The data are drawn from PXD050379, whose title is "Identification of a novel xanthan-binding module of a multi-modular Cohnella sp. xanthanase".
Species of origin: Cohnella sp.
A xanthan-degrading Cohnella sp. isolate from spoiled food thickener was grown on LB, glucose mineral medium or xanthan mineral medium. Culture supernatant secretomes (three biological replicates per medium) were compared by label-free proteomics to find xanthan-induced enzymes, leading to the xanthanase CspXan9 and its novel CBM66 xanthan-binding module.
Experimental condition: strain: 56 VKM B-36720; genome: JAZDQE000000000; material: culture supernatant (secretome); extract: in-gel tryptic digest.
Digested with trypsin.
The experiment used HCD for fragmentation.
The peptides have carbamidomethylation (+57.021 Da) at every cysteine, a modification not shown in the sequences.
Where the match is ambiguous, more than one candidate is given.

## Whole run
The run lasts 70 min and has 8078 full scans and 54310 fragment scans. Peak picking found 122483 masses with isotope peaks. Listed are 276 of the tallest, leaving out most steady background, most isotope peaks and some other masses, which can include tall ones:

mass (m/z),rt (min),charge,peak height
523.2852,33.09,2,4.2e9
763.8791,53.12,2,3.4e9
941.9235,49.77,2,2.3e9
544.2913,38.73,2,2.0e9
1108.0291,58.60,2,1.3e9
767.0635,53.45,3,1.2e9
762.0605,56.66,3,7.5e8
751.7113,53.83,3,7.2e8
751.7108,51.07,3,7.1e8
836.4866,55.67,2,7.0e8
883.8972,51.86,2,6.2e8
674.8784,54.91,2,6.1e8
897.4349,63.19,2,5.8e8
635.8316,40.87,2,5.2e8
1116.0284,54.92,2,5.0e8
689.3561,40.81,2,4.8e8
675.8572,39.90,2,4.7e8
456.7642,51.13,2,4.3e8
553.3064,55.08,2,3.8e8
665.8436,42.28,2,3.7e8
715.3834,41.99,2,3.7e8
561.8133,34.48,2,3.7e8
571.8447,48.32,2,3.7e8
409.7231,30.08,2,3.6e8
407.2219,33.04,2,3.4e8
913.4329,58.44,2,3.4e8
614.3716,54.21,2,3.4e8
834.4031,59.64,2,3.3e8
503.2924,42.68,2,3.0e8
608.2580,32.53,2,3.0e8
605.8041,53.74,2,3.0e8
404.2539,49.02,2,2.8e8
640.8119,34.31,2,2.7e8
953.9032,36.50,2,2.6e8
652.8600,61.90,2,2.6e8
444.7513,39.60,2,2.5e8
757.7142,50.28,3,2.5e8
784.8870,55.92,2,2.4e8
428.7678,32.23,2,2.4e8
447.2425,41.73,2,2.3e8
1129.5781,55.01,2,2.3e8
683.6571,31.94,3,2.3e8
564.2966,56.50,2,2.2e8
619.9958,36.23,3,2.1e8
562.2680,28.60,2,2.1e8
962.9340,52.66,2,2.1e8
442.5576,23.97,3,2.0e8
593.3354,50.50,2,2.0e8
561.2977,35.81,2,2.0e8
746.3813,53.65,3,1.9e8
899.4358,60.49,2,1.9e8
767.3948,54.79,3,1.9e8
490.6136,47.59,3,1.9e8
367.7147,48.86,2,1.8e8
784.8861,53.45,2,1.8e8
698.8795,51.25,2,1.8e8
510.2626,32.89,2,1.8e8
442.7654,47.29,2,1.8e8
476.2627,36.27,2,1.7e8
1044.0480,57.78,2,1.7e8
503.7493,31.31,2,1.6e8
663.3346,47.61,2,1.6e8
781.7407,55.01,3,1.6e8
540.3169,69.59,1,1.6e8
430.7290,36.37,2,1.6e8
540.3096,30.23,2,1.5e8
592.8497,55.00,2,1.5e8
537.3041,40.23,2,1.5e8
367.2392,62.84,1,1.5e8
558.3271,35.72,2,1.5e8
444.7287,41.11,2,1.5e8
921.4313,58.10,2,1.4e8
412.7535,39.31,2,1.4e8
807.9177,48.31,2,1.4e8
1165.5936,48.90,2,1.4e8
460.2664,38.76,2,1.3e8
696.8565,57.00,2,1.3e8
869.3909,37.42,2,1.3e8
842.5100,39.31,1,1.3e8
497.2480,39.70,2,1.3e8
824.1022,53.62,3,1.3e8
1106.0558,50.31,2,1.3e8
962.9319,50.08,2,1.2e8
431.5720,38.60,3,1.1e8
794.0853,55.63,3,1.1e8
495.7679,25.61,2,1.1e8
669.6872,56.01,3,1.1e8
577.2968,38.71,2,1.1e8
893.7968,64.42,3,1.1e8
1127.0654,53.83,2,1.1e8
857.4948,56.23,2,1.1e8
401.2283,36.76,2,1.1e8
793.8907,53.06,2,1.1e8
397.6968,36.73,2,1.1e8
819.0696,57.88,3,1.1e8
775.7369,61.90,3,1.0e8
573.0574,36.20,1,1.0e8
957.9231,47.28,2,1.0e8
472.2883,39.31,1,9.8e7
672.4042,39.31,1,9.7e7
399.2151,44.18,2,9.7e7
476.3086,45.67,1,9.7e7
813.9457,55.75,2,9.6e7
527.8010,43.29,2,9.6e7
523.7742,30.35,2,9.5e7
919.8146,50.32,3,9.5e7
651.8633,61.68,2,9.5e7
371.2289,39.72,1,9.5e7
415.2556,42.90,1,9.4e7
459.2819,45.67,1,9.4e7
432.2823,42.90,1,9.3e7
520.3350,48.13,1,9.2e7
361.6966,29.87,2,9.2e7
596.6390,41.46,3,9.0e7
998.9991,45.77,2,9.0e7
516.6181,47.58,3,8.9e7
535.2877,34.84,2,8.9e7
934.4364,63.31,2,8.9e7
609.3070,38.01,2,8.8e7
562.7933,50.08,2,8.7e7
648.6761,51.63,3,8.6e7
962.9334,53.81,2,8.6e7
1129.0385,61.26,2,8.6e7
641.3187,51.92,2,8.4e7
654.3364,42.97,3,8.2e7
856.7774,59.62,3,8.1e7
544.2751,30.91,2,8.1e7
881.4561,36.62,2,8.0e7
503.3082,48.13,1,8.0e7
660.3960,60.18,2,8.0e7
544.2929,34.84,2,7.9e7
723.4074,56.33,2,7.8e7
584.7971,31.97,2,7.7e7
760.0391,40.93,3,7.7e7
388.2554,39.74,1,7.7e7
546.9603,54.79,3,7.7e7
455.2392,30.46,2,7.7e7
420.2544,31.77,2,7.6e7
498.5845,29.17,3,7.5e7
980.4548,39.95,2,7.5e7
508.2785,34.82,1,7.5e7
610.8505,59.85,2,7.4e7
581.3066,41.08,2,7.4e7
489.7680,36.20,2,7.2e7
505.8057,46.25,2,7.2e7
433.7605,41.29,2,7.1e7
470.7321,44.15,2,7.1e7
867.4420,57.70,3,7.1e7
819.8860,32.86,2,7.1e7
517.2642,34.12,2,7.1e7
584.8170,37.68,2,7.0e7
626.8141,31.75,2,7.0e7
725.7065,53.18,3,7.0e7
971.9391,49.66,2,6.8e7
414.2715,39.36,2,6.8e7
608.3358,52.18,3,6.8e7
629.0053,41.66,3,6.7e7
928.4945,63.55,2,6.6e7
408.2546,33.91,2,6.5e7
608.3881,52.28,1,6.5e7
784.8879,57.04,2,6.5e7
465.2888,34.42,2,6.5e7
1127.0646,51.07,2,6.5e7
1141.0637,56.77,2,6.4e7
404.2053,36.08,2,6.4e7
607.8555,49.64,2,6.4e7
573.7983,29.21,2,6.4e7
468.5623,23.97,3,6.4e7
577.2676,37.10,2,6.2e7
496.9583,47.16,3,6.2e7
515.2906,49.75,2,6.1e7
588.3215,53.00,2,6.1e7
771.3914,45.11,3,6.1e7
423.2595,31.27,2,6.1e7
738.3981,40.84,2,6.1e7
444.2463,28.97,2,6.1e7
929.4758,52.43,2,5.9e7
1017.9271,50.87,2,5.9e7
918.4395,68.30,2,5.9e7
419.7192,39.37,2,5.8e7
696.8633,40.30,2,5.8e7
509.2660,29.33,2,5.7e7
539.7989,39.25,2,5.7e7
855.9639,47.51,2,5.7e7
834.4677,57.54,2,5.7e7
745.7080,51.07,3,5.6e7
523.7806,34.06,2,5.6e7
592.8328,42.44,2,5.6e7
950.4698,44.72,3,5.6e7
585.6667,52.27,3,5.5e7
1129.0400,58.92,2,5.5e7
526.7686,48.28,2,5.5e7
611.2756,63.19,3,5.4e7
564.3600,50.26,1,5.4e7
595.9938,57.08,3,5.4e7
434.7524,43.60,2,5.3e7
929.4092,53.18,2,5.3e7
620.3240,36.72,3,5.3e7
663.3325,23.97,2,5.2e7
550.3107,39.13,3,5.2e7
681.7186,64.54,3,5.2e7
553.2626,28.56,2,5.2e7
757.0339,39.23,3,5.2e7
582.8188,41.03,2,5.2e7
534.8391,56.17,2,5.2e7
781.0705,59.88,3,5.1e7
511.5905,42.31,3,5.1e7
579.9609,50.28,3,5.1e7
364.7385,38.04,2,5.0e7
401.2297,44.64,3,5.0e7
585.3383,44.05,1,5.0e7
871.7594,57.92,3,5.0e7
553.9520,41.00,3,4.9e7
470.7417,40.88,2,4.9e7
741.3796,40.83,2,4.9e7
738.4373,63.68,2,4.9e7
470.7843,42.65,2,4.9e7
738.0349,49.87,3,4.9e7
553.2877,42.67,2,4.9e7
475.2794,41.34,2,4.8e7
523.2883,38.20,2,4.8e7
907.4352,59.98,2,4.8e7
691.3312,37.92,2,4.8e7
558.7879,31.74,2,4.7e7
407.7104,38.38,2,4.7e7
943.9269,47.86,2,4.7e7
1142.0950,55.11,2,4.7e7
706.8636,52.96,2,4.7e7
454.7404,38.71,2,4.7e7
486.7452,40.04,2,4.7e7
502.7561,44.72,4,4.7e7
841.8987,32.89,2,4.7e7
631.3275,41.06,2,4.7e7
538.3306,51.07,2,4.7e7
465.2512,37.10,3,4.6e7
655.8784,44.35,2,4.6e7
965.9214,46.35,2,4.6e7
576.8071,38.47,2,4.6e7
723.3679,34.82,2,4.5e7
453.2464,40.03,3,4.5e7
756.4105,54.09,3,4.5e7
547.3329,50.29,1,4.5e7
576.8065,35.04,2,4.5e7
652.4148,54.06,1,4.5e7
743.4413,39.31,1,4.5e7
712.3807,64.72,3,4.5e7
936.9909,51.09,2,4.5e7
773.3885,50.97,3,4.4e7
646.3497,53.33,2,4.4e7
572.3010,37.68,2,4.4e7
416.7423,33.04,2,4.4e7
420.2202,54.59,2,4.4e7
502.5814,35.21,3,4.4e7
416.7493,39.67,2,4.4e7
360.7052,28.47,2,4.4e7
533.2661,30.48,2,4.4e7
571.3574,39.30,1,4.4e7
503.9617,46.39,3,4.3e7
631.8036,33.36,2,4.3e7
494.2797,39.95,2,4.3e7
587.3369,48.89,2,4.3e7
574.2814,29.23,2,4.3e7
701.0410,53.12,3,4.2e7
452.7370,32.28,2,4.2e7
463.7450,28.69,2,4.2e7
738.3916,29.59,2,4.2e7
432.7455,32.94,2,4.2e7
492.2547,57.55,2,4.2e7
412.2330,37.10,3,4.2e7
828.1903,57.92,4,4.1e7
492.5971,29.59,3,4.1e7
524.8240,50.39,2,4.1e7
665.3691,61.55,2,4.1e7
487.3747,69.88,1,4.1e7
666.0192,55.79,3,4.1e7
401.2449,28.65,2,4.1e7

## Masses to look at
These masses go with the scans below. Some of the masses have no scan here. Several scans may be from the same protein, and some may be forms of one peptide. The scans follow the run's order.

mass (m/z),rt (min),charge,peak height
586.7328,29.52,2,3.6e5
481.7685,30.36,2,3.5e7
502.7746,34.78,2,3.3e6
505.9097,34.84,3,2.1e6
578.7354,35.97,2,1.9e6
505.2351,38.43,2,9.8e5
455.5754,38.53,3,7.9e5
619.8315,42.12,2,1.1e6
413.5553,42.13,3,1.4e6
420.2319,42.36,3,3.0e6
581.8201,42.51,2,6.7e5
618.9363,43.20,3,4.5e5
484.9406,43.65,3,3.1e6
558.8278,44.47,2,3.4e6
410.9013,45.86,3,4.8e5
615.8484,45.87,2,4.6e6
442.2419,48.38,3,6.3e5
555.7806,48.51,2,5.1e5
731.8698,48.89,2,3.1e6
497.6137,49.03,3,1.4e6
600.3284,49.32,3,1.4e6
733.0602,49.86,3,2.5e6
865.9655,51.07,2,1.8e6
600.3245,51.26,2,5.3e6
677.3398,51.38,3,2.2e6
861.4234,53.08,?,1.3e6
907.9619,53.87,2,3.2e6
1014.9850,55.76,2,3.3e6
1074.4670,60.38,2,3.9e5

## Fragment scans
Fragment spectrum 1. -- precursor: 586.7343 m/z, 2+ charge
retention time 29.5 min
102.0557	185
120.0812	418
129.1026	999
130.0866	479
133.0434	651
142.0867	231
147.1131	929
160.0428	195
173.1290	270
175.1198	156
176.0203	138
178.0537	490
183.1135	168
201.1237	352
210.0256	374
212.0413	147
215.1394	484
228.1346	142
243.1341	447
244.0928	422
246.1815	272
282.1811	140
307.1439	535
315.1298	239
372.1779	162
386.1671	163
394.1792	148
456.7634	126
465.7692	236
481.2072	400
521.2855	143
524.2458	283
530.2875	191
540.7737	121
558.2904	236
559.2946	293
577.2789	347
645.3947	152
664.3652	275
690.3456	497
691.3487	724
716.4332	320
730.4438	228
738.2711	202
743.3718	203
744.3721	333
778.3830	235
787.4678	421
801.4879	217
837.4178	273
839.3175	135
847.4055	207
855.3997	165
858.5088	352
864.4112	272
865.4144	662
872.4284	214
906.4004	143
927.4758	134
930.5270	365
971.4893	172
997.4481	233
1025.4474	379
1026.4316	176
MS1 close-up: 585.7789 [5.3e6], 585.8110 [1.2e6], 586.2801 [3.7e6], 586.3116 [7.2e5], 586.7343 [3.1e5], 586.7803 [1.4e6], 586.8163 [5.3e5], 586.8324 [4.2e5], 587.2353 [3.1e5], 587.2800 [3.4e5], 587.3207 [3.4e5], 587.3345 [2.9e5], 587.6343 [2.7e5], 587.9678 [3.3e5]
Candidates:
1) ADFTDEDGM[+15.9949]R - fairly confident, 90%
Matched peaks: 102.06 imm E, 120.08 imm F, 175.12 y1+, 738.27 y6+, 839.32 y7+
Likely also present: LEEAGAKVEVK/2 at m/z 586.83, with 147.11 y1+, 243.13 b2+, 246.18 y2+, 372.18 b3+, 730.44 y7+, 801.49 y8+, 927.48 b9+, 930.53 y9+

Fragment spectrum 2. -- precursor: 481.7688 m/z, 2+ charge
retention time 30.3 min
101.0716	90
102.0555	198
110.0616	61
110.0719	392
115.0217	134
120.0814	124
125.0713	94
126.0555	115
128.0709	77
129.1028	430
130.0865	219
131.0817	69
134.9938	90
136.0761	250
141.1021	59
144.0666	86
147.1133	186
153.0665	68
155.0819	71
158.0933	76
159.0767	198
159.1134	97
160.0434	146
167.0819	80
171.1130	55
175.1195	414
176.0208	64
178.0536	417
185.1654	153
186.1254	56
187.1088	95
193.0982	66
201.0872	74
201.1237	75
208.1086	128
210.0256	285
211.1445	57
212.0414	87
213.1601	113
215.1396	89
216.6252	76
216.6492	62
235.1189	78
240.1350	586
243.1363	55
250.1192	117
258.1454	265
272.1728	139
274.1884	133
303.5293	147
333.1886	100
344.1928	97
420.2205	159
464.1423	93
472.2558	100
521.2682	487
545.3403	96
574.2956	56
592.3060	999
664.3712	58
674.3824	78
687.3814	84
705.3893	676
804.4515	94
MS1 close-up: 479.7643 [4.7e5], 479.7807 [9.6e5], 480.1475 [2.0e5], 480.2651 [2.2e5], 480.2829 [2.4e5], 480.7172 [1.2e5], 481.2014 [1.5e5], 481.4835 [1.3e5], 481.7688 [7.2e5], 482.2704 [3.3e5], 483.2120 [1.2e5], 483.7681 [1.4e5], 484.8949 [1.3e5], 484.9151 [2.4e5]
Candidates:
1) ASVLATSASR - confident, 99%
Matched peaks: 131.08 a2+, 158.09 y1-NH3+, 159.08 b2+, 159.11 int. SV-CO, 175.12 y1+, 185.17 int. VL-CO, 187.11 int. SV, 213.16 int. VL, 240.14 b3-H2O+, 258.15 b3+, 333.19 y3+, 344.19 y7-H2O++, 420.22 y4+, 521.27 y5+, 574.30 y6-H2O+, 592.31 y6+, 687.38 y7-H2O+, 705.39 y7+, 804.45 y8+

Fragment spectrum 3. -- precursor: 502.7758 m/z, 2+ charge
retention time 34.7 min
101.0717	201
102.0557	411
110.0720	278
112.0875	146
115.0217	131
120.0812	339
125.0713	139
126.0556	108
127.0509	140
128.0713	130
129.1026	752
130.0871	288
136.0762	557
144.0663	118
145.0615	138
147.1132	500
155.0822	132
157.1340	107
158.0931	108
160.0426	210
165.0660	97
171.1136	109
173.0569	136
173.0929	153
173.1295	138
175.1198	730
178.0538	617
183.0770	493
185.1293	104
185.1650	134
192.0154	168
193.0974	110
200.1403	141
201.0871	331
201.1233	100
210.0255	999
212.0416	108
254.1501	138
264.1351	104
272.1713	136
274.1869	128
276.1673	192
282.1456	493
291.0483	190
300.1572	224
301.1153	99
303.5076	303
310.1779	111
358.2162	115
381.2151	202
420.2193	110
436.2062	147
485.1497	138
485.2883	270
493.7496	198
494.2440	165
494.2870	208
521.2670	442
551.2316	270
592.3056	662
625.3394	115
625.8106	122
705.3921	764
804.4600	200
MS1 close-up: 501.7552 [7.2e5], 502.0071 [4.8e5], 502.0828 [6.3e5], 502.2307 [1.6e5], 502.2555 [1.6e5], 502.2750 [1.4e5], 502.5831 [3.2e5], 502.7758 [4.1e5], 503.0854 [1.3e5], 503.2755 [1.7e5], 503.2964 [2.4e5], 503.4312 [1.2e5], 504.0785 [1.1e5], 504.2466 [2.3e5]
Against scan 2, the neutral mass is about 42.01 Da heavier. Shared peaks include that scan's y1+, y4+, y5+, y6+, y7+ and y8+. Moved by the same mass: that scan's b2+ to 201.09, b3+ to 300.16.
Candidates:
1) [+42.0106]-ASVLATSASR - fairly confident, 85%
Matched peaks: 112.09 imm R-NH3, 158.09 y1-NH3+, 173.09 a2+, 175.12 y1+, 183.08 b2-H2O+, 201.09 b2+, 282.15 b3-H2O+, 300.16 b3+, 420.22 y4+, 521.27 y5+, 592.31 y6+, 705.39 y7+, 804.46 y8+

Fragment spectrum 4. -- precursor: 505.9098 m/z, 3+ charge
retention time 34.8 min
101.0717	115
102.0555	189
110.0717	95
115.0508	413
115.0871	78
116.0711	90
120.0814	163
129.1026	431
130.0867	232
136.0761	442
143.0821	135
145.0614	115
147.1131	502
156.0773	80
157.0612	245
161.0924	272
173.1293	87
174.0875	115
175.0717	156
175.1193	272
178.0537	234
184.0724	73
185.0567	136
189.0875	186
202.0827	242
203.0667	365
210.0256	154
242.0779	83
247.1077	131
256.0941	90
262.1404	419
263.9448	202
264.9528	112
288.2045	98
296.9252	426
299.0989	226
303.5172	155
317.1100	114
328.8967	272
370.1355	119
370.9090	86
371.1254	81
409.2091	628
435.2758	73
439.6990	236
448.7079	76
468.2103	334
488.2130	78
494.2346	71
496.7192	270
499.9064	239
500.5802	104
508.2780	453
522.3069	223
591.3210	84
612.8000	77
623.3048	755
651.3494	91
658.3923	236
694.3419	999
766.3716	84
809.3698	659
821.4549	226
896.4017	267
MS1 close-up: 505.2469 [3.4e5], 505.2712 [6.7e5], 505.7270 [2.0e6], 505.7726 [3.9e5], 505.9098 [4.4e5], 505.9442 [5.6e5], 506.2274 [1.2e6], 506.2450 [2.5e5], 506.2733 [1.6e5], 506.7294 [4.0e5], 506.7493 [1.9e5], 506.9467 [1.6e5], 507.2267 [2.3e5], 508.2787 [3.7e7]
Candidates:
1) QYSKDQDESFIR - confident, 99%
Matched peaks: 101.07 a1+, 102.06 imm E, 120.08 imm F, 136.08 imm Y, 175.12 y1+, 288.20 y2+, 435.28 y3+, 496.72 y8-NH3++, 499.91 precursor-H2O+++, 522.31 y4+, 612.80 y10++, 651.35 y5+, 694.34 y11++, 766.37 y6+

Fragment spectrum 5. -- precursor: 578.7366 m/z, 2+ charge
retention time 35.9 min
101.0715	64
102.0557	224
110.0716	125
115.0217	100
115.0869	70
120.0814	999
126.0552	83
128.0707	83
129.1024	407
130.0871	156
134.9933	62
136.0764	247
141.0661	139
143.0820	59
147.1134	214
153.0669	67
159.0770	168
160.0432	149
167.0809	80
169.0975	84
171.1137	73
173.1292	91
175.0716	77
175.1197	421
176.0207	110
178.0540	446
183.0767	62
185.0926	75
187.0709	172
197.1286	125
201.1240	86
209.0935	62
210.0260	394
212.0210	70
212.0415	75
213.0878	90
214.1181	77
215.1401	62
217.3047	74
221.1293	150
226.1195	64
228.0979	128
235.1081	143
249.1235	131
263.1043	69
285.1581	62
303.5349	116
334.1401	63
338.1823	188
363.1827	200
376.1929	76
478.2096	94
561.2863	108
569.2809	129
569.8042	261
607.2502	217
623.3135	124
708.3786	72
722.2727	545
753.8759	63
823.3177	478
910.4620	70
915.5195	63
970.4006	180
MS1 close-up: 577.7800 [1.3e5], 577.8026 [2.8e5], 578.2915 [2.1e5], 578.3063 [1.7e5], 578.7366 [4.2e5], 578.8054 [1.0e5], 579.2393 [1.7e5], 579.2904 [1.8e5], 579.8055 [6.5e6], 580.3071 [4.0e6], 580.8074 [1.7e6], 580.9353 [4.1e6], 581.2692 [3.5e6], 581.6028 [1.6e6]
Against scan 1, this peptide measures about 16.00 Da lighter. Shared peaks include that scan's y1+. Shifted by that mass: scan 1's y6+ to 722.27, y7+ to 823.32.
Candidates:
1) ADFTDEDGMR - confident, 99%
Matched peaks: 102.06 imm E, 120.08 imm F, 159.08 a2+, 175.12 y1+, 187.07 b2+, 334.14 b3+, 363.18 y3+, 478.21 y4+, 607.25 y5+, 722.27 y6+, 823.32 y7+, 970.40 y8+

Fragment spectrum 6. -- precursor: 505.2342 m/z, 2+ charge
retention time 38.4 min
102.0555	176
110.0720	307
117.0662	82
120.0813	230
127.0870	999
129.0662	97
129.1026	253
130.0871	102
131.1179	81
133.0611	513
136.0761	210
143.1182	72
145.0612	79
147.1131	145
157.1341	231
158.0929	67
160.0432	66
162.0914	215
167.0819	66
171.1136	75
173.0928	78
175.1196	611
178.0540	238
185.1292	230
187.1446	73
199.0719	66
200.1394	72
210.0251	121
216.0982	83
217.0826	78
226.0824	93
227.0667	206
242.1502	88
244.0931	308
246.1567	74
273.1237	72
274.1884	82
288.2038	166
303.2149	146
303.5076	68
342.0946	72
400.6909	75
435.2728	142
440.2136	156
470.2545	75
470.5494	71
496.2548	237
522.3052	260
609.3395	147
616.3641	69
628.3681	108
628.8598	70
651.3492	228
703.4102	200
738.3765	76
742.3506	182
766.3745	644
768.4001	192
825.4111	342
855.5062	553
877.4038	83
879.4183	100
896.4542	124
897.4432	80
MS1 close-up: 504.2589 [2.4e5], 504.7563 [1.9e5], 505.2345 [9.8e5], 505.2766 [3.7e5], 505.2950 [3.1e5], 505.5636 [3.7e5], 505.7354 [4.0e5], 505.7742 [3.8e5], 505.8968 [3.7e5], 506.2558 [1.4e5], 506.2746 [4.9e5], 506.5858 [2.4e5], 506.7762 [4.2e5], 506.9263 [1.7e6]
Relative to scan 4, the neutral mass is about 506.25 Da lighter. Shared peaks include scan 4's y1+, y2+, y3+, y4+, y5+ and y6+.
Candidates:
1) DQDESFIR - confident, 99%
Matched peaks: 102.06 imm E, 120.08 imm F, 158.09 y1-NH3+, 175.12 y1+, 216.10 a2+, 226.08 b2-H2O+, 227.07 b2-NH3+, 244.09 b2+, 288.20 y2+, 342.09 b3-NH3+, 435.27 y3+, 522.31 y4+, 651.35 y5+, 766.37 y6+, 877.40 y7-NH3+

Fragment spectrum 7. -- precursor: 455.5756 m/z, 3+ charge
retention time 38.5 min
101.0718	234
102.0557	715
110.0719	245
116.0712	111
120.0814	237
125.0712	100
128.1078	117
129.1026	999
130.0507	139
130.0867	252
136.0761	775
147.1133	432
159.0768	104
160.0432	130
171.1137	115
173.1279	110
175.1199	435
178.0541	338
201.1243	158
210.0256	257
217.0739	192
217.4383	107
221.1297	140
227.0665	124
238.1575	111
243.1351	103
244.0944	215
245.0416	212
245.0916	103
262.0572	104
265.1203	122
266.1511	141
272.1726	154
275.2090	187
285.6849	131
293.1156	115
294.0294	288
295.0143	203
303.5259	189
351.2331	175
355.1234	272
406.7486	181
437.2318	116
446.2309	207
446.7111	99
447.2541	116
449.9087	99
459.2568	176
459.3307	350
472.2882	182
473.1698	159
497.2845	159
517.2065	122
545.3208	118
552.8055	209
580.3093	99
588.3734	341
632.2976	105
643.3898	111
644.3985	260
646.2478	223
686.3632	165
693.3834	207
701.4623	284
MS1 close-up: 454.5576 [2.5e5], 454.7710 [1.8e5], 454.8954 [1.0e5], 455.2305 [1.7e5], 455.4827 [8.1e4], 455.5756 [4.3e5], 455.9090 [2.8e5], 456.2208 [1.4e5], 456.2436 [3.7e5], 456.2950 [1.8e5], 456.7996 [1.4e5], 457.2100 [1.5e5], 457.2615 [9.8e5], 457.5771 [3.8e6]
Candidates: no reliable match

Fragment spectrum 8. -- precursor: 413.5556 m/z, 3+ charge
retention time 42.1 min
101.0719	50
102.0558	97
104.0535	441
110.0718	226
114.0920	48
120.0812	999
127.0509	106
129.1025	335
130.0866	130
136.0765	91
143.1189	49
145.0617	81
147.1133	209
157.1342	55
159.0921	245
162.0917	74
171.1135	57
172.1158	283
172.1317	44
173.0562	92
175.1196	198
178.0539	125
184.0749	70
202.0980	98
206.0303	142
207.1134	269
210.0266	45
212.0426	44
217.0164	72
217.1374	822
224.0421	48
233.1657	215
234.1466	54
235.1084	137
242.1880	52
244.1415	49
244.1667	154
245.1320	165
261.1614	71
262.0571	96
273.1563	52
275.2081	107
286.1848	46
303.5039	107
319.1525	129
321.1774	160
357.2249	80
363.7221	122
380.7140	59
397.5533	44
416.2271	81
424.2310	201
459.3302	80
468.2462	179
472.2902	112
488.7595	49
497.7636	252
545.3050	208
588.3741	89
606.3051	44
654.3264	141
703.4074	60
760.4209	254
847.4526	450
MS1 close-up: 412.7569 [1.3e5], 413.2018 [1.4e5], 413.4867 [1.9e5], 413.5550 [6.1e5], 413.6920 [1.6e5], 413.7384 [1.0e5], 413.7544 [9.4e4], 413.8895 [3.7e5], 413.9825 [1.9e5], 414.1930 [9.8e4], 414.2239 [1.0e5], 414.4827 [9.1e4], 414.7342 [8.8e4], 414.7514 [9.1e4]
Candidates:
1) MLFSGDEALKK - confident, 99%
Matched peaks: 102.06 imm E, 104.05 imm M, 120.08 imm F, 127.05 int. SG-H2O, 129.10 y1-H2O+, 130.09 y1-NH3+, 145.06 int. SG, 147.11 y1+, 173.06 int. GD, 207.11 int. FS-CO, 217.14 a2+, 233.17 int. LF-CO, 235.11 int. FS, 242.19 int. LK, 245.13 b2+, 261.16 int. LF, 275.21 y2+, 380.71 y7++, 424.23 y8++, 459.33 y4+, 488.76 y9-H2O++, 497.76 y9++, 545.31 y10-H2O++, 588.37 y5+, 760.42 y7+, 847.45 y8+

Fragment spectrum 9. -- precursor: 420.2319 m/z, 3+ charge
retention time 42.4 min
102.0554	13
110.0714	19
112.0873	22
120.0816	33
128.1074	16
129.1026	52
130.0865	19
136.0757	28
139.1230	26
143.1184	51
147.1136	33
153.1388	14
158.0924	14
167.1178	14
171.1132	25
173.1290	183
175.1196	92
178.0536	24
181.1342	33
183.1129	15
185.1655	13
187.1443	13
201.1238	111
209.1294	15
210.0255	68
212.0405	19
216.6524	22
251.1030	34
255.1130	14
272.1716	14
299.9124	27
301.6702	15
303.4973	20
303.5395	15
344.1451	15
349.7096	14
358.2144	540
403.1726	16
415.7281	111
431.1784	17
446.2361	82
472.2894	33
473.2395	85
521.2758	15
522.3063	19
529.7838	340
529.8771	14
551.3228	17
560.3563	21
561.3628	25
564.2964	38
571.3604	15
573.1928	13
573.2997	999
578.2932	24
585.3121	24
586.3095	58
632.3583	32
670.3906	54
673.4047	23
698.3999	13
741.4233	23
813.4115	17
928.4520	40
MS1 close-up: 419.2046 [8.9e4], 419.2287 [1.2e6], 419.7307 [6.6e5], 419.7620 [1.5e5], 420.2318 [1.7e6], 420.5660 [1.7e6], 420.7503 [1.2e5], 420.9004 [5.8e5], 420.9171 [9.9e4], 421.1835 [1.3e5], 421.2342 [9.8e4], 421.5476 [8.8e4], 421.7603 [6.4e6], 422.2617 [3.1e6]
Candidates:
1) ISLDDIRPSSR - confident, 99%
Matched peaks: 112.09 imm R-NH3, 158.09 y1-NH3+, 173.13 a2+, 175.12 y1+, 183.11 b2-H2O+, 201.12 b2+, 301.67 y5++, 344.15 int. LDD, 358.21 y6++, 415.73 y7++, 431.18 int. SLDD, 446.24 y4+, 473.24 y8++, 521.28 y9-NH3++, 529.78 y9++, 564.30 y10-H2O++, 573.30 y10++, 585.31 y5-NH3+, 698.40 y6-NH3+, 928.45 y8-NH3+

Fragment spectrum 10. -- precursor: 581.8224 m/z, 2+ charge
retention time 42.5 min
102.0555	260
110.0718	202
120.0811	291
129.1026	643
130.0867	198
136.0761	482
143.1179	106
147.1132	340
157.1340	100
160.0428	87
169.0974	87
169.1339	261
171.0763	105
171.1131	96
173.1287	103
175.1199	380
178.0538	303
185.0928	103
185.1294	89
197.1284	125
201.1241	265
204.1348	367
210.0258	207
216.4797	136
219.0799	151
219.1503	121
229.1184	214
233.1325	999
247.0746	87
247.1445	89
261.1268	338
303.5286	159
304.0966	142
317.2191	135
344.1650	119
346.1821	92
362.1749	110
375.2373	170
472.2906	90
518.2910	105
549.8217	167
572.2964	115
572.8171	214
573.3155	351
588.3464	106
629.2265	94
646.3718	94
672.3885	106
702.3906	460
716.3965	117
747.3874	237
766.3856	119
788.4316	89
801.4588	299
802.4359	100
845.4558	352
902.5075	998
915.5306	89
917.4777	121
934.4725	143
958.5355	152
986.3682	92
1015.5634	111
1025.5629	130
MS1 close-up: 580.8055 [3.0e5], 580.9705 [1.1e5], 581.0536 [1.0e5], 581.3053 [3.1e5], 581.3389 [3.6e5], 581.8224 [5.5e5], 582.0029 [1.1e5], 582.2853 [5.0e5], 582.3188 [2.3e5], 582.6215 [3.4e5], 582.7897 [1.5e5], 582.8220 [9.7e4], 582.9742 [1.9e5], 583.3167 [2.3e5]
Candidates:
1) M[+15.9949]ITVNNVSLR - fairly confident, 90%
Matched peaks: 175.12 y1+, 197.13 b2-CH4SO+, 233.13 a2+, 261.13 b2+, 344.17 b3-H2O+, 362.17 b3+, 375.24 y3+, 549.82 precursor-CH4SO++, 572.82 precursor-H2O++, 588.35 y5+, 702.39 y6+, 801.46 y7+, 902.51 y8+

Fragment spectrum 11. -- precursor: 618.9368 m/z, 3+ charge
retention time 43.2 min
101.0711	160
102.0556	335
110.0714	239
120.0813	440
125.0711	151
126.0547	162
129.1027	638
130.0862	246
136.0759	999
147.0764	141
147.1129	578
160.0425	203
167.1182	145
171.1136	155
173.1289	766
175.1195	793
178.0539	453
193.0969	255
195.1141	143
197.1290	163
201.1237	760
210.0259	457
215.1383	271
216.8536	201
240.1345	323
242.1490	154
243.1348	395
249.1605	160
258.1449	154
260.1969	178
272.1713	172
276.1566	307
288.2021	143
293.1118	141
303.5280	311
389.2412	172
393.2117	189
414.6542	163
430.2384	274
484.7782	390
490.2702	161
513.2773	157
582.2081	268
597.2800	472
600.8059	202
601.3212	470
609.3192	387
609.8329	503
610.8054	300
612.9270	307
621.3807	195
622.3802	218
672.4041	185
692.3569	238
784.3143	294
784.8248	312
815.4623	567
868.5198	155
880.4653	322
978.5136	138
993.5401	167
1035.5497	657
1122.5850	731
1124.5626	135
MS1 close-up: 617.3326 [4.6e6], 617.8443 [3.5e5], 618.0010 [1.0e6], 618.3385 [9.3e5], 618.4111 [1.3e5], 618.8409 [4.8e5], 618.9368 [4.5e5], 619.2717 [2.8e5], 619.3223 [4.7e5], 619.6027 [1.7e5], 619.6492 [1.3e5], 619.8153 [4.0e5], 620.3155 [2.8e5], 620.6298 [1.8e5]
Candidates: unidentified

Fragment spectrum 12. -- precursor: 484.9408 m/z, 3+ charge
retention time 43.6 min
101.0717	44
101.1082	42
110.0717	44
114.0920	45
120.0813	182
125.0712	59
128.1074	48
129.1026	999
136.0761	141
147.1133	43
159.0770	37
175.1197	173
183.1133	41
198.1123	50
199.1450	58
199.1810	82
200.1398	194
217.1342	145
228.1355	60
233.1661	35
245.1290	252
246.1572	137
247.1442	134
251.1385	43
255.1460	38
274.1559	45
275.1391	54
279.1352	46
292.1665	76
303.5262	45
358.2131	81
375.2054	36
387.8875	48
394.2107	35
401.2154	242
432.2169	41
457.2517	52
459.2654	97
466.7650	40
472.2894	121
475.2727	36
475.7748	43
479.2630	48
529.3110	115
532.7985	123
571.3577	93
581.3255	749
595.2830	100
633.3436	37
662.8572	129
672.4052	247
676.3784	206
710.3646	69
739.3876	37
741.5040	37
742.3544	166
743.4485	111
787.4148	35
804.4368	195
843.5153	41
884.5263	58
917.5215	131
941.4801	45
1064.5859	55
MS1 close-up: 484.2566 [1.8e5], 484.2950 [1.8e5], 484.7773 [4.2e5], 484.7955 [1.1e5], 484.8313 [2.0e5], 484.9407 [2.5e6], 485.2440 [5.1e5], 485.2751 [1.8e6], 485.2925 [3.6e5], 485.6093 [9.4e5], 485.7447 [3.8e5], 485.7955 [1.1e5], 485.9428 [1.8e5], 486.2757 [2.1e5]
Candidates:
1) KYPFIQFKPER - confident, 99%
Matched peaks: 101.07 imm Q, 101.11 a1+, 120.08 imm F, 136.08 imm Y, 175.12 y1+, 217.13 int. PF-CO, 245.13 int. PF, 274.16 b2-H2O+, 275.14 b2-NH3+, 292.17 b2+, 358.21 int. PFI, 387.89 y9+++, 394.21 y6-NH3++, 401.22 y3+, 459.27 y7++, 479.26 precursor-NH3+++, 529.31 y4+, 532.80 y8++, 581.33 y9++, 633.34 int. PFIQF, 662.86 y10++, 676.38 y5+, 787.41 y6-NH3+, 804.44 y6+, 917.52 y7+, 1064.59 y8+

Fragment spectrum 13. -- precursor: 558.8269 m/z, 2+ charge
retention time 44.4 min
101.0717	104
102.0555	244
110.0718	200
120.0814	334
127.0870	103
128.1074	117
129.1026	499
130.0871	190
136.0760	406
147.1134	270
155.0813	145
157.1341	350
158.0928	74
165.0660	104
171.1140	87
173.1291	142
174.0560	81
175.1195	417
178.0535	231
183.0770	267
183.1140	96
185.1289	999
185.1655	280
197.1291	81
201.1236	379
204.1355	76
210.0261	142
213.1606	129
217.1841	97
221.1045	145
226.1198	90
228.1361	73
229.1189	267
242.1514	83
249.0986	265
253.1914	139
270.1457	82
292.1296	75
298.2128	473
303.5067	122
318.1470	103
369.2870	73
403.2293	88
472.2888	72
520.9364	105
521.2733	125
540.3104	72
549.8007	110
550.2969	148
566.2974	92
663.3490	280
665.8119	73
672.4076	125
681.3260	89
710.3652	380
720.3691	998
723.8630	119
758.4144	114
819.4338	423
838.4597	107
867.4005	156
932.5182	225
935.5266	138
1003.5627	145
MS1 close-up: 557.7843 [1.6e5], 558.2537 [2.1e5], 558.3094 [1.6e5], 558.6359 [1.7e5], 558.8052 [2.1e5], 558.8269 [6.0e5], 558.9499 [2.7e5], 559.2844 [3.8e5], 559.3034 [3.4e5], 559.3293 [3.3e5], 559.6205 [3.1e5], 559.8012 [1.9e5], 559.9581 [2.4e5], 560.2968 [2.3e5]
Candidates:
1) IALVGPYGQAK - confident, 99%
Matched peaks: 101.07 imm Q, 127.09 int. GP-CO, 129.10 y1-H2O+, 130.09 y1-NH3+, 136.08 imm Y, 147.11 y1+, 155.08 int. GP, 157.13 a2+, 185.13 b2+, 185.17 int. LV-CO, 201.12 y2-NH3+, 213.16 int. LV, 298.21 b3+, 318.15 int. GPY, 403.23 y4+, 566.30 y5+, 663.35 y6+, 720.37 y7+, 819.43 y8+, 932.52 y9+, 1003.56 y10+

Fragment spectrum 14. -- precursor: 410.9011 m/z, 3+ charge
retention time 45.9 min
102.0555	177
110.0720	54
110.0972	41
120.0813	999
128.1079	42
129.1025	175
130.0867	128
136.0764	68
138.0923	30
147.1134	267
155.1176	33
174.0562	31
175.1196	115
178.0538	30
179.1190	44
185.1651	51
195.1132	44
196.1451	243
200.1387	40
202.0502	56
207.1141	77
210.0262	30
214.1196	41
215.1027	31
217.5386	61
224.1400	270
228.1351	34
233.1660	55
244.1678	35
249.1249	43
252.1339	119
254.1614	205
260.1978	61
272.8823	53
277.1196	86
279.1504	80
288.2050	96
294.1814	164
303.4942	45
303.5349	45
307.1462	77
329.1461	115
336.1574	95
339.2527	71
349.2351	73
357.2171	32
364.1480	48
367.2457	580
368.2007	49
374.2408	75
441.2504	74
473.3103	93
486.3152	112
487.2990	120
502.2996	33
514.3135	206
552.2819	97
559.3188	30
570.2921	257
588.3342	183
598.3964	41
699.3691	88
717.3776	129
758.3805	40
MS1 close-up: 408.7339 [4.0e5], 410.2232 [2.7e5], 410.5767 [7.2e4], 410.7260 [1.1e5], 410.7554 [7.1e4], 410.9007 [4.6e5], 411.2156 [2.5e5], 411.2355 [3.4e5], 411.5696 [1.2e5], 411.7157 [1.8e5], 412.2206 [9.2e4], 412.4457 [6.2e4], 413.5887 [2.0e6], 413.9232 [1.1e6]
Candidates:
1) RPLFEDVNIK - confident, 99%
Matched peaks: 102.06 imm E, 120.08 imm F, 129.10 y1-H2O+, 130.09 y1-NH3+, 147.11 y1+, 175.12 b3-H2O++, 200.14 int. NI-CO, 214.12 int. VN, 215.10 int. DV, 228.14 int. NI, 249.12 int. FE-CO, 254.16 b2+, 260.20 y2+, 277.12 int. FE, 329.15 int. DVN, 339.25 a3+, 349.24 b3-H2O+, 357.22 y3-NH3+, 367.25 b3+, 374.24 y3+, 473.31 y4+, 514.31 b4+, 588.33 y5+, 699.37 y6-H2O+, 717.38 y6+, 758.38 b6+

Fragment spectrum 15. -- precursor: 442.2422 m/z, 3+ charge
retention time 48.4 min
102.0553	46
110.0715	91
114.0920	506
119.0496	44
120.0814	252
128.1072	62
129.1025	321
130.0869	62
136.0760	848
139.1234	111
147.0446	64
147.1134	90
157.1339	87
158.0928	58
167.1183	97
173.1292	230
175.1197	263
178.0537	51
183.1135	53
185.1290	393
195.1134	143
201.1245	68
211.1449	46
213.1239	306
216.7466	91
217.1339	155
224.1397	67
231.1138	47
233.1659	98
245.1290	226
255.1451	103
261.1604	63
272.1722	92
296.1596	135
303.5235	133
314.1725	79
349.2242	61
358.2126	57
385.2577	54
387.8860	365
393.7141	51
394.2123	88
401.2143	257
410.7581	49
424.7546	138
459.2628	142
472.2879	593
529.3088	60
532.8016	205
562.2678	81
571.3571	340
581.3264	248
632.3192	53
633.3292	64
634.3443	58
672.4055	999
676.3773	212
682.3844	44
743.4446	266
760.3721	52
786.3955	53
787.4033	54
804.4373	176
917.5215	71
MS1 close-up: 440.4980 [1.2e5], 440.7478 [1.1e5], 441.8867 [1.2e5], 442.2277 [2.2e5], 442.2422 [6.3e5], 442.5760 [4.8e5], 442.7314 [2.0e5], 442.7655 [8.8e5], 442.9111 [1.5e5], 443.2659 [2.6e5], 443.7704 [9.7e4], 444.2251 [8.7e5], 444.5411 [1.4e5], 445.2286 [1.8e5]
Relative to scan 12, this peptide measures about 128.10 Da lighter. The peaks in common include that scan's y4+, y5+, y6+, y7+, y7++, y8++, y9++ and y9+++.
Candidates:
1) YPFIQFKPER - confident, 98%
Matched peaks: 102.06 imm E, 120.08 imm F, 136.08 imm Y, 158.09 y1-NH3+, 175.12 y1+, 358.21 int. PFI, 387.89 y9+++, 393.71 y6-H2O++, 394.21 y6-NH3++, 401.21 y3+, 459.26 y7++, 529.31 y4+, 532.80 y8++, 581.33 y9++, 676.38 y5+, 787.40 y6-NH3+, 804.44 y6+, 917.52 y7+

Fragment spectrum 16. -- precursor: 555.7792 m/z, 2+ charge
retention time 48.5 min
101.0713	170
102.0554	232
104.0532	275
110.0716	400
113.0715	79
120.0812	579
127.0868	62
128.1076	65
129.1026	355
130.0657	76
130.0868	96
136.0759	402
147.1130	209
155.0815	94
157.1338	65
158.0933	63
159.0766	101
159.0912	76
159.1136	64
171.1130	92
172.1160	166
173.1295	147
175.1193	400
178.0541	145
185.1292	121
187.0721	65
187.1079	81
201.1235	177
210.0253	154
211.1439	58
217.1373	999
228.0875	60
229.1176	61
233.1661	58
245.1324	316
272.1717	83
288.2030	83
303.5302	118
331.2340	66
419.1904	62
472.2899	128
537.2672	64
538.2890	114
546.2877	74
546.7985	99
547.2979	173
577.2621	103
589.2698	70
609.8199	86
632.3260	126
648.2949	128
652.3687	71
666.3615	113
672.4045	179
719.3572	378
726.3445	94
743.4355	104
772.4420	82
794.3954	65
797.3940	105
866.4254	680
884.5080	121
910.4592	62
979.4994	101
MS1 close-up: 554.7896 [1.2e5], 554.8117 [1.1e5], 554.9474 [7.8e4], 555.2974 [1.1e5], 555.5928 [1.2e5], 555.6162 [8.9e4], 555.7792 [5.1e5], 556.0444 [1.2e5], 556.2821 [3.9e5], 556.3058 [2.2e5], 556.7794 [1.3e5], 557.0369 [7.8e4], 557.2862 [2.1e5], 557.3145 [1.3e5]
Against scan 8, this peptide measures about 128.10 Da lighter. The peaks in common include scan 8's b2+ and y1+. Moved by the same mass: scan 8's y4+ to 331.23 (y3+ here), y7+ to 632.33 (y6+ here), y8+ to 719.36 (y7+ here).
Candidates:
1) MLFSGDEALK - confident, 99%
Matched peaks: 102.06 imm E, 104.05 imm M, 120.08 imm F, 129.10 y1-H2O+, 130.09 y1-NH3+, 147.11 y1+, 217.14 a2+, 245.13 b2+, 331.23 y3+, 632.33 y6+, 719.36 y7+, 866.43 y8+

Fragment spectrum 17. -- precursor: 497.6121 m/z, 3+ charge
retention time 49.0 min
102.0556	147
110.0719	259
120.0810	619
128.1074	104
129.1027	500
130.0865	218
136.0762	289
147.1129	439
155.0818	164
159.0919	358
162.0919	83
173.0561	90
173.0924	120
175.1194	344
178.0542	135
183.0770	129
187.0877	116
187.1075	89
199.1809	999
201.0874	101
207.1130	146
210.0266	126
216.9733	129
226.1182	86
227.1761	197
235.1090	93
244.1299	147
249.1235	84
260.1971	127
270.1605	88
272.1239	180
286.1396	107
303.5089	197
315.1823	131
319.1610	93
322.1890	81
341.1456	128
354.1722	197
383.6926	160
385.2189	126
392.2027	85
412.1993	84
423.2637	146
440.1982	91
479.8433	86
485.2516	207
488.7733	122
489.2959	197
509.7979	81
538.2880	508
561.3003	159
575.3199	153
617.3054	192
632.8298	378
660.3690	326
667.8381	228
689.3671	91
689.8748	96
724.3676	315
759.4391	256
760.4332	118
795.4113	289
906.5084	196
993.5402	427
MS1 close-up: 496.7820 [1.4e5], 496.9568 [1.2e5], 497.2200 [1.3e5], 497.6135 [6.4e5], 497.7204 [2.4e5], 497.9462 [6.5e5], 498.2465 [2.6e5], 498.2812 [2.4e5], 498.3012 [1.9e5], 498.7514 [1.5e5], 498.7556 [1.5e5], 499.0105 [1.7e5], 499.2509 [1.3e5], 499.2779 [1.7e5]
Candidates:
1) LLDGVSFVVNKGDK - confident, 99%
Matched peaks: 120.08 imm F, 129.10 y1-H2O+, 130.09 y1-NH3+, 147.11 y1+, 173.06 int. DG, 187.11 int. VS, 199.18 a2+, 207.11 int. SF-CO, 227.18 b2+, 235.11 int. SF, 244.13 y2-H2O+, 272.12 int. DGV, 286.14 int. LDG, 319.16 y3+, 538.29 y10-NH3++, 561.30 y5+, 575.32 y11++, 632.83 y12++, 660.37 y6+, 689.37 y13++, 689.87 y13++ iso1, 759.44 y7+, 906.51 y8+, 993.54 y9+

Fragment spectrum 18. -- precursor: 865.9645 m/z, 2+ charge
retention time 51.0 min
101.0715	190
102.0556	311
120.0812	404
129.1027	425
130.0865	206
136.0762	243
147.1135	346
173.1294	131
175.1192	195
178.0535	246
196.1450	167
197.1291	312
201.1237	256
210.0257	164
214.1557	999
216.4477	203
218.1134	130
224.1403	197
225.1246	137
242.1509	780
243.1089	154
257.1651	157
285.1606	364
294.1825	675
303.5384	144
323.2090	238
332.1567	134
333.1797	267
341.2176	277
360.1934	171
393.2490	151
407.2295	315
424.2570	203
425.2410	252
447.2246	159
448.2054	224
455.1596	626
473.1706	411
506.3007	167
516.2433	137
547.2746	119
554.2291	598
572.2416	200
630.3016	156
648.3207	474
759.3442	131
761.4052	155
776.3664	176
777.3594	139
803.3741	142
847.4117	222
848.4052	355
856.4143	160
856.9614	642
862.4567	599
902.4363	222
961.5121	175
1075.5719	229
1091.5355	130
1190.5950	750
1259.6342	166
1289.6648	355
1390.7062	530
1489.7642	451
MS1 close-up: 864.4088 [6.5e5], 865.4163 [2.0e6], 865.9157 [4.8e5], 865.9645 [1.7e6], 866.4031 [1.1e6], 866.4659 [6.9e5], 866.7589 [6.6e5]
Candidates:
1) QIVTIDNVSLTVDGEK - confident, 99%
Matched peaks: 101.07 a1+, 102.06 imm E, 129.10 y1-H2O+, 130.09 y1-NH3+, 147.11 y1+, 214.16 a2+, 224.14 b2-H2O+, 225.12 b2-NH3+, 242.15 b2+, 323.21 b3-H2O+, 333.18 y3+, 341.22 b3+, 424.26 b4-H2O+, 425.24 b4-NH3+, 448.21 y4+, 547.27 y5+, 648.32 y6+, 761.41 y7+, 856.96 precursor-H2O++, 1289.66 y12+, 1390.71 y13+, 1489.76 y14+

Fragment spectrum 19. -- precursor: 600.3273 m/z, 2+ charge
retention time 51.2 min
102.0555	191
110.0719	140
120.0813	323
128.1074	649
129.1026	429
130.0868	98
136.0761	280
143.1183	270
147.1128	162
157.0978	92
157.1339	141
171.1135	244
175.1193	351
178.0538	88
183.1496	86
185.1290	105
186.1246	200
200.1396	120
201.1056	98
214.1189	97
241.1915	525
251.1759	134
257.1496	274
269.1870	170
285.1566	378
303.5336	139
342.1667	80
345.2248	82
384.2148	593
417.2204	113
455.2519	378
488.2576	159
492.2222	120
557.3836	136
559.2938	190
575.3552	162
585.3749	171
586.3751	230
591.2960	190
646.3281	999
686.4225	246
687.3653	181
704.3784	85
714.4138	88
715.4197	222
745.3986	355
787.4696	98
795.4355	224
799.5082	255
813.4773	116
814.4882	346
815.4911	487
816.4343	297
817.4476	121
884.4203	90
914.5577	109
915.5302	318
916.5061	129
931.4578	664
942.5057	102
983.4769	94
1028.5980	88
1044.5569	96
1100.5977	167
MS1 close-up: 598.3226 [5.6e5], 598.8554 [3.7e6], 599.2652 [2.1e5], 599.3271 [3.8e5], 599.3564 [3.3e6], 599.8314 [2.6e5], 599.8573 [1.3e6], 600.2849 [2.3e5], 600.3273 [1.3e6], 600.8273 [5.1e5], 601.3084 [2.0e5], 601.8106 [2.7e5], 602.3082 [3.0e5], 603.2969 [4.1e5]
Candidates:
1) [+42.0106]-LLDAVSAAGANR - fairly confident, 85%
Matched peaks: 128.11 a1+, 175.12 y1+, 241.19 a2+, 251.18 b2-H2O+, 269.19 b2+, 384.21 b3+, 417.22 y4+, 455.25 b4+, 488.26 y5+, 559.29 y6+, 646.33 y7+, 745.40 y8+, 816.43 y9+, 931.46 y10+, 1044.56 y11+

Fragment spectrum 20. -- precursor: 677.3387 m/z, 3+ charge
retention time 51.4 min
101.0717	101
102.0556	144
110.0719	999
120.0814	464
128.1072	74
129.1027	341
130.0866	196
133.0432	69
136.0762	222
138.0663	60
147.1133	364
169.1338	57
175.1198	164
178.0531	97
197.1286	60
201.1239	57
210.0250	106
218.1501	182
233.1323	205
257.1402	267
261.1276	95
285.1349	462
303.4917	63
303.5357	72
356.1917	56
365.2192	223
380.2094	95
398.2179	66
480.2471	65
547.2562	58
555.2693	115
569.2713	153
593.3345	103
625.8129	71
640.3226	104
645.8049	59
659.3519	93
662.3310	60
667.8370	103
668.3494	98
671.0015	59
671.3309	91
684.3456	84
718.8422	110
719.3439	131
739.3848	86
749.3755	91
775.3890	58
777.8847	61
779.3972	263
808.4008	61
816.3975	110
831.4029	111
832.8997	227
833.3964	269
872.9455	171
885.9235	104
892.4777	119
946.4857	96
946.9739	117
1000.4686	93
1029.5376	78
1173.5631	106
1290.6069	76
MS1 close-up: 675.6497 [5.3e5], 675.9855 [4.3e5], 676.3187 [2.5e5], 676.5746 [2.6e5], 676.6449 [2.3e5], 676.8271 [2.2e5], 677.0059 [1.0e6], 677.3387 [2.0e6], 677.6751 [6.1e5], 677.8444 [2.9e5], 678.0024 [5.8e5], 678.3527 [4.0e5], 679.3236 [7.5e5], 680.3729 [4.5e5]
Candidates:
1) HFLNQVCTHIADIDFAK via the M+1 peak - confident, 99%
Matched peaks: 101.07 imm Q, 110.07 imm H, 120.08 imm F, 129.10 y1-H2O+, 130.09 y1-NH3+, 133.04 imm C(cam), 147.11 y1+, 201.12 y2-NH3+, 218.15 y2+, 257.14 a2+, 285.13 b2+, 356.19 int. LNQ, 365.22 y3+, 380.21 b3-H2O+, 398.22 b3+, 480.25 y4+, 569.27 b9++, 593.33 y5+, 625.81 b10++, 640.32 b5+, 645.80 y11++, 671.00 precursor-H2O+++, 671.33 precursor-NH3+++, 718.84 b12++, 719.34 b12++ iso1, 739.38 b6+, 775.39 b13++, 779.40 y7+, 816.40 y14++, 832.90 b14++, 833.40 b14++ iso1, 872.95 y15++, 892.48 y8+, 946.49 y16++, 1000.47 b8+, 1029.54 y9+, 1290.61 y11+

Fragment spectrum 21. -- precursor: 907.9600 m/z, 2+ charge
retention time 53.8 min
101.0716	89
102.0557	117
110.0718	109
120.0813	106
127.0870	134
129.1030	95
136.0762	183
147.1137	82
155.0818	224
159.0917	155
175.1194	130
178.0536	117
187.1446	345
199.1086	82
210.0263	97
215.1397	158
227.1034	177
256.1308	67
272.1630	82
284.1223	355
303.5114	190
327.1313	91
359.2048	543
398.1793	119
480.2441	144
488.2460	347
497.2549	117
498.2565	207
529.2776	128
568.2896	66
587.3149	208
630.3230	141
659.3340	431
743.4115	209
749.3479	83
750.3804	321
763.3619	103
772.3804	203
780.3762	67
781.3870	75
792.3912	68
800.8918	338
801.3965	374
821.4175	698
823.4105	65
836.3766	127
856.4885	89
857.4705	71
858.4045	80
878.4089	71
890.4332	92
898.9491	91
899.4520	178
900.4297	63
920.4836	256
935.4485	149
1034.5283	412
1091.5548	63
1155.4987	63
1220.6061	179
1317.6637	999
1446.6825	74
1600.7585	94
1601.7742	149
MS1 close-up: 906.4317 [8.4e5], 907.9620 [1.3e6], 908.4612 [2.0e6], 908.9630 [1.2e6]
Candidates:
1) TIGPEPWNVAYVEPSR - confident, 99%
Matched peaks: 102.06 imm E, 127.09 int. GP-CO, 136.08 imm Y, 155.08 int. GP, 159.09 imm W, 175.12 y1+, 187.14 a2+, 199.11 int. PE-CO, 215.14 b2+, 227.10 int. PE, 272.16 b3+, 284.12 int. GPE, 359.20 y3+, 480.24 b5-H2O+, 488.25 y4+, 497.25 int. PWNV, 498.26 b5+, 568.29 int. PWNVA, 587.31 y5+, 659.33 y11++, 750.38 y6+, 772.38 y13++, 781.39 b7+, 800.89 y14++, 801.40 y14++ iso1, 821.42 y7+, 878.41 b8-NH3+, 898.95 precursor-H2O++, 899.45 precursor-NH3++, 920.48 y8+, 1034.53 y9+, 1220.61 y10+, 1317.66 y11+

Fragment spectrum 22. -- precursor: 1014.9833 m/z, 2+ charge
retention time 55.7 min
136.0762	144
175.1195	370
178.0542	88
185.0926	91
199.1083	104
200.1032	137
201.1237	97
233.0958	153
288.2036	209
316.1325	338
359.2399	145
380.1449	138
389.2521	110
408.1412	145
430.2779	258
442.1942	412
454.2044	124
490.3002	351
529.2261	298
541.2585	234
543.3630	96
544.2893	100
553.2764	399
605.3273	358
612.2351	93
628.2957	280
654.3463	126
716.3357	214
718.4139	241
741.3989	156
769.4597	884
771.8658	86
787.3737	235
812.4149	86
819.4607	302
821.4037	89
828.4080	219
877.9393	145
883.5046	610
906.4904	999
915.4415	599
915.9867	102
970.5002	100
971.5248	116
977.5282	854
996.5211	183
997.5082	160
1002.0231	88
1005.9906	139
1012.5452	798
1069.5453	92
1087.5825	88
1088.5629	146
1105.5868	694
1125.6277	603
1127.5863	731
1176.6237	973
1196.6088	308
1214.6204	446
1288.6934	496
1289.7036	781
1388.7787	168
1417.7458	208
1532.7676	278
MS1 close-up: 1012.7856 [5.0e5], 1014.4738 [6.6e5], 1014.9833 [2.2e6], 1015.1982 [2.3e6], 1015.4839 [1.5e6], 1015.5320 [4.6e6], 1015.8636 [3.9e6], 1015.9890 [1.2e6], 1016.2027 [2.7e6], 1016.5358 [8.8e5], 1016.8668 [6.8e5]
Candidates:
1) MTTYDEYLENPEIAALR - confident, 99%
Matched peaks: 136.08 imm Y, 175.12 y1+, 233.10 b2+, 288.20 y2+, 316.13 b3-H2O+, 359.24 y3+, 380.14 int. TYD, 408.14 int. YDE, 430.28 y4+, 543.36 y5+, 612.24 b5+, 769.46 y7+, 883.50 y8+, 1012.55 y9+, 1125.63 y10+, 1288.69 y11+, 1289.70 y11+ iso1, 1417.75 y12+, 1532.77 y13+

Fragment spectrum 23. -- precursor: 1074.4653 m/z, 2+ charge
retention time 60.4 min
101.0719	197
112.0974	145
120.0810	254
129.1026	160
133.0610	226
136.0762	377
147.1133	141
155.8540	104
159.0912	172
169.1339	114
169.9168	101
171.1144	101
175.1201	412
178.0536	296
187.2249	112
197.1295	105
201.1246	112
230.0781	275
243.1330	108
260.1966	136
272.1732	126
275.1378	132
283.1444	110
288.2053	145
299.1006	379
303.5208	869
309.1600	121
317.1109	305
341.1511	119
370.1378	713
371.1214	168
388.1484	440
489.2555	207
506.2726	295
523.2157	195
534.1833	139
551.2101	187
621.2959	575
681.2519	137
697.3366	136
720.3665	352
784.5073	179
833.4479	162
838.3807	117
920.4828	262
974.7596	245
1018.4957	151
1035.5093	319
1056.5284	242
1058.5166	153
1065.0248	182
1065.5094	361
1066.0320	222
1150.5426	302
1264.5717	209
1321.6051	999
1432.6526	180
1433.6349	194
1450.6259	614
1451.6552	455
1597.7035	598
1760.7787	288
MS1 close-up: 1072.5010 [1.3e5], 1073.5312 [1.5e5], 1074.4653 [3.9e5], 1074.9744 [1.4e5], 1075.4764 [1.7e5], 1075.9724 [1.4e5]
Candidates:
1) DNSAYFEGNDDSLVDW[+31.9898]LR - fairly confident, 90%
Matched peaks: 120.08 imm F, 136.08 imm Y, 159.09 imm W, 175.12 y1+, 201.12 int. SL, 230.08 b2+, 288.21 y2+, 299.10 b3-H2O+, 317.11 b3+, 370.14 b4-H2O+, 371.12 b4-NH3+, 388.15 b4+, 506.27 y3+, 523.22 a5+, 534.18 b5-NH3+, 551.21 b5+, 621.30 y4+, 681.25 b6-NH3+, 720.37 y5+, 833.45 y6+, 920.48 y7+, 1018.50 y8-NH3+, 1035.51 y8+, 1150.54 y9+, 1264.57 y10+, 1321.61 y11+, 1432.65 y12-H2O+, 1433.63 y12-NH3+, 1450.63 y12+, 1597.70 y13+, 1760.78 y14+

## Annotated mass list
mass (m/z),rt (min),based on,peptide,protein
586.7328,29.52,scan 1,ADFTDEDGM[+15.9949]R,ATP-binding cassette domain-containing protein (A0ABT6TBA8)
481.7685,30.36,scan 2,ASVLATSASR,SIMPL domain-containing protein (A0ABT6TPN0)
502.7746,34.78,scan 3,[+42.0106]-ASVLATSASR,SIMPL domain-containing protein (A0ABT6TPN0)
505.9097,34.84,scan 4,QYSKDQDESFIR,ATP-binding cassette domain-containing protein (A0ABT6TBA8)
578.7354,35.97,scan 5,ADFTDEDGMR,ATP-binding cassette domain-containing protein (A0ABT6TBA8)
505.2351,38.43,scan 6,DQDESFIR,ATP-binding cassette domain-containing protein (A0ABT6TBA8)
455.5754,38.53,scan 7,not assigned,-
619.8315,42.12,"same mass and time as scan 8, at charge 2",MLFSGDEALKK,ATP-binding cassette domain-containing protein (A0ABT6TBA8)
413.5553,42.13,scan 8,MLFSGDEALKK,ATP-binding cassette domain-containing protein (A0ABT6TBA8)
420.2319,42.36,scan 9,ISLDDIRPSSR,ATP-binding cassette domain-containing protein (A0ABT6TBA8)
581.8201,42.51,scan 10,M[+15.9949]ITVNNVSLR,ATP-binding cassette domain-containing protein (A0ABT6TBA8)
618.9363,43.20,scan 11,not assigned,-
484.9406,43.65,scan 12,KYPFIQFKPER,ATP-binding cassette domain-containing protein (A0ABT6TBA8)
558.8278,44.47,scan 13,IALVGPYGQAK,ATP-binding cassette domain-containing protein (A0ABT6TBA8)
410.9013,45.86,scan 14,RPLFEDVNIK,ATP-binding cassette domain-containing protein (A0ABT6TBA8)
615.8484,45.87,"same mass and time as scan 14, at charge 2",RPLFEDVNIK,ATP-binding cassette domain-containing protein (A0ABT6TBA8)
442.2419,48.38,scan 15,YPFIQFKPER,ATP-binding cassette domain-containing protein (A0ABT6TBA8)
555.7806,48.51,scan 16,MLFSGDEALK,ATP-binding cassette domain-containing protein (A0ABT6TBA8)
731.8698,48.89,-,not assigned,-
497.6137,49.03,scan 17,LLDGVSFVVNKGDK,ATP-binding cassette domain-containing protein (A0ABT6TBA8)
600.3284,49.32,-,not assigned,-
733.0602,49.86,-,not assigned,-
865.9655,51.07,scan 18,QIVTIDNVSLTVDGEK,ATP-binding cassette domain-containing protein (A0ABT6TBA8)
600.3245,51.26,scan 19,[+42.0106]-LLDAVSAAGANR,SIMPL domain-containing protein (A0ABT6TPN0)
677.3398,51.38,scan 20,HFLNQVCTHIADIDFAK via the M+1 peak,ATP-binding cassette domain-containing protein (A0ABT6TBA8)
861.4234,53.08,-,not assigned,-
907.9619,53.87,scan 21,TIGPEPWNVAYVEPSR,glyQ
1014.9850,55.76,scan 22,MTTYDEYLENPEIAALR,ATP-binding cassette domain-containing protein (A0ABT6TBA8)
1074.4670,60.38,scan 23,DNSAYFEGNDDSLVDW[+31.9898]LR,ATP-binding cassette domain-containing protein (A0ABT6TBA8)

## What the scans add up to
- Scans 1, 4, 5, 6, 8, 9, 10, 12, 13, 14, 15, 16, 17, 18, 20, 22 and 23: 16 peptides of ATP-binding cassette domain-containing protein (KB449_04080, A0ABT6TBA8, Cohnella hashimotonis). These scans cover residues 1-10, 14-23, 106-115, 213-229, 292-313, 318-358, 390-419, 425-435 and 517-533 of its 539 residues.
- Scans 2, 3 and 19: 2 peptides of SIMPL domain-containing protein (KB449_27935, A0ABT6TPN0, Cohnella hashimotonis). These scans cover residues 148-159 and 189-198 of its 256 residues.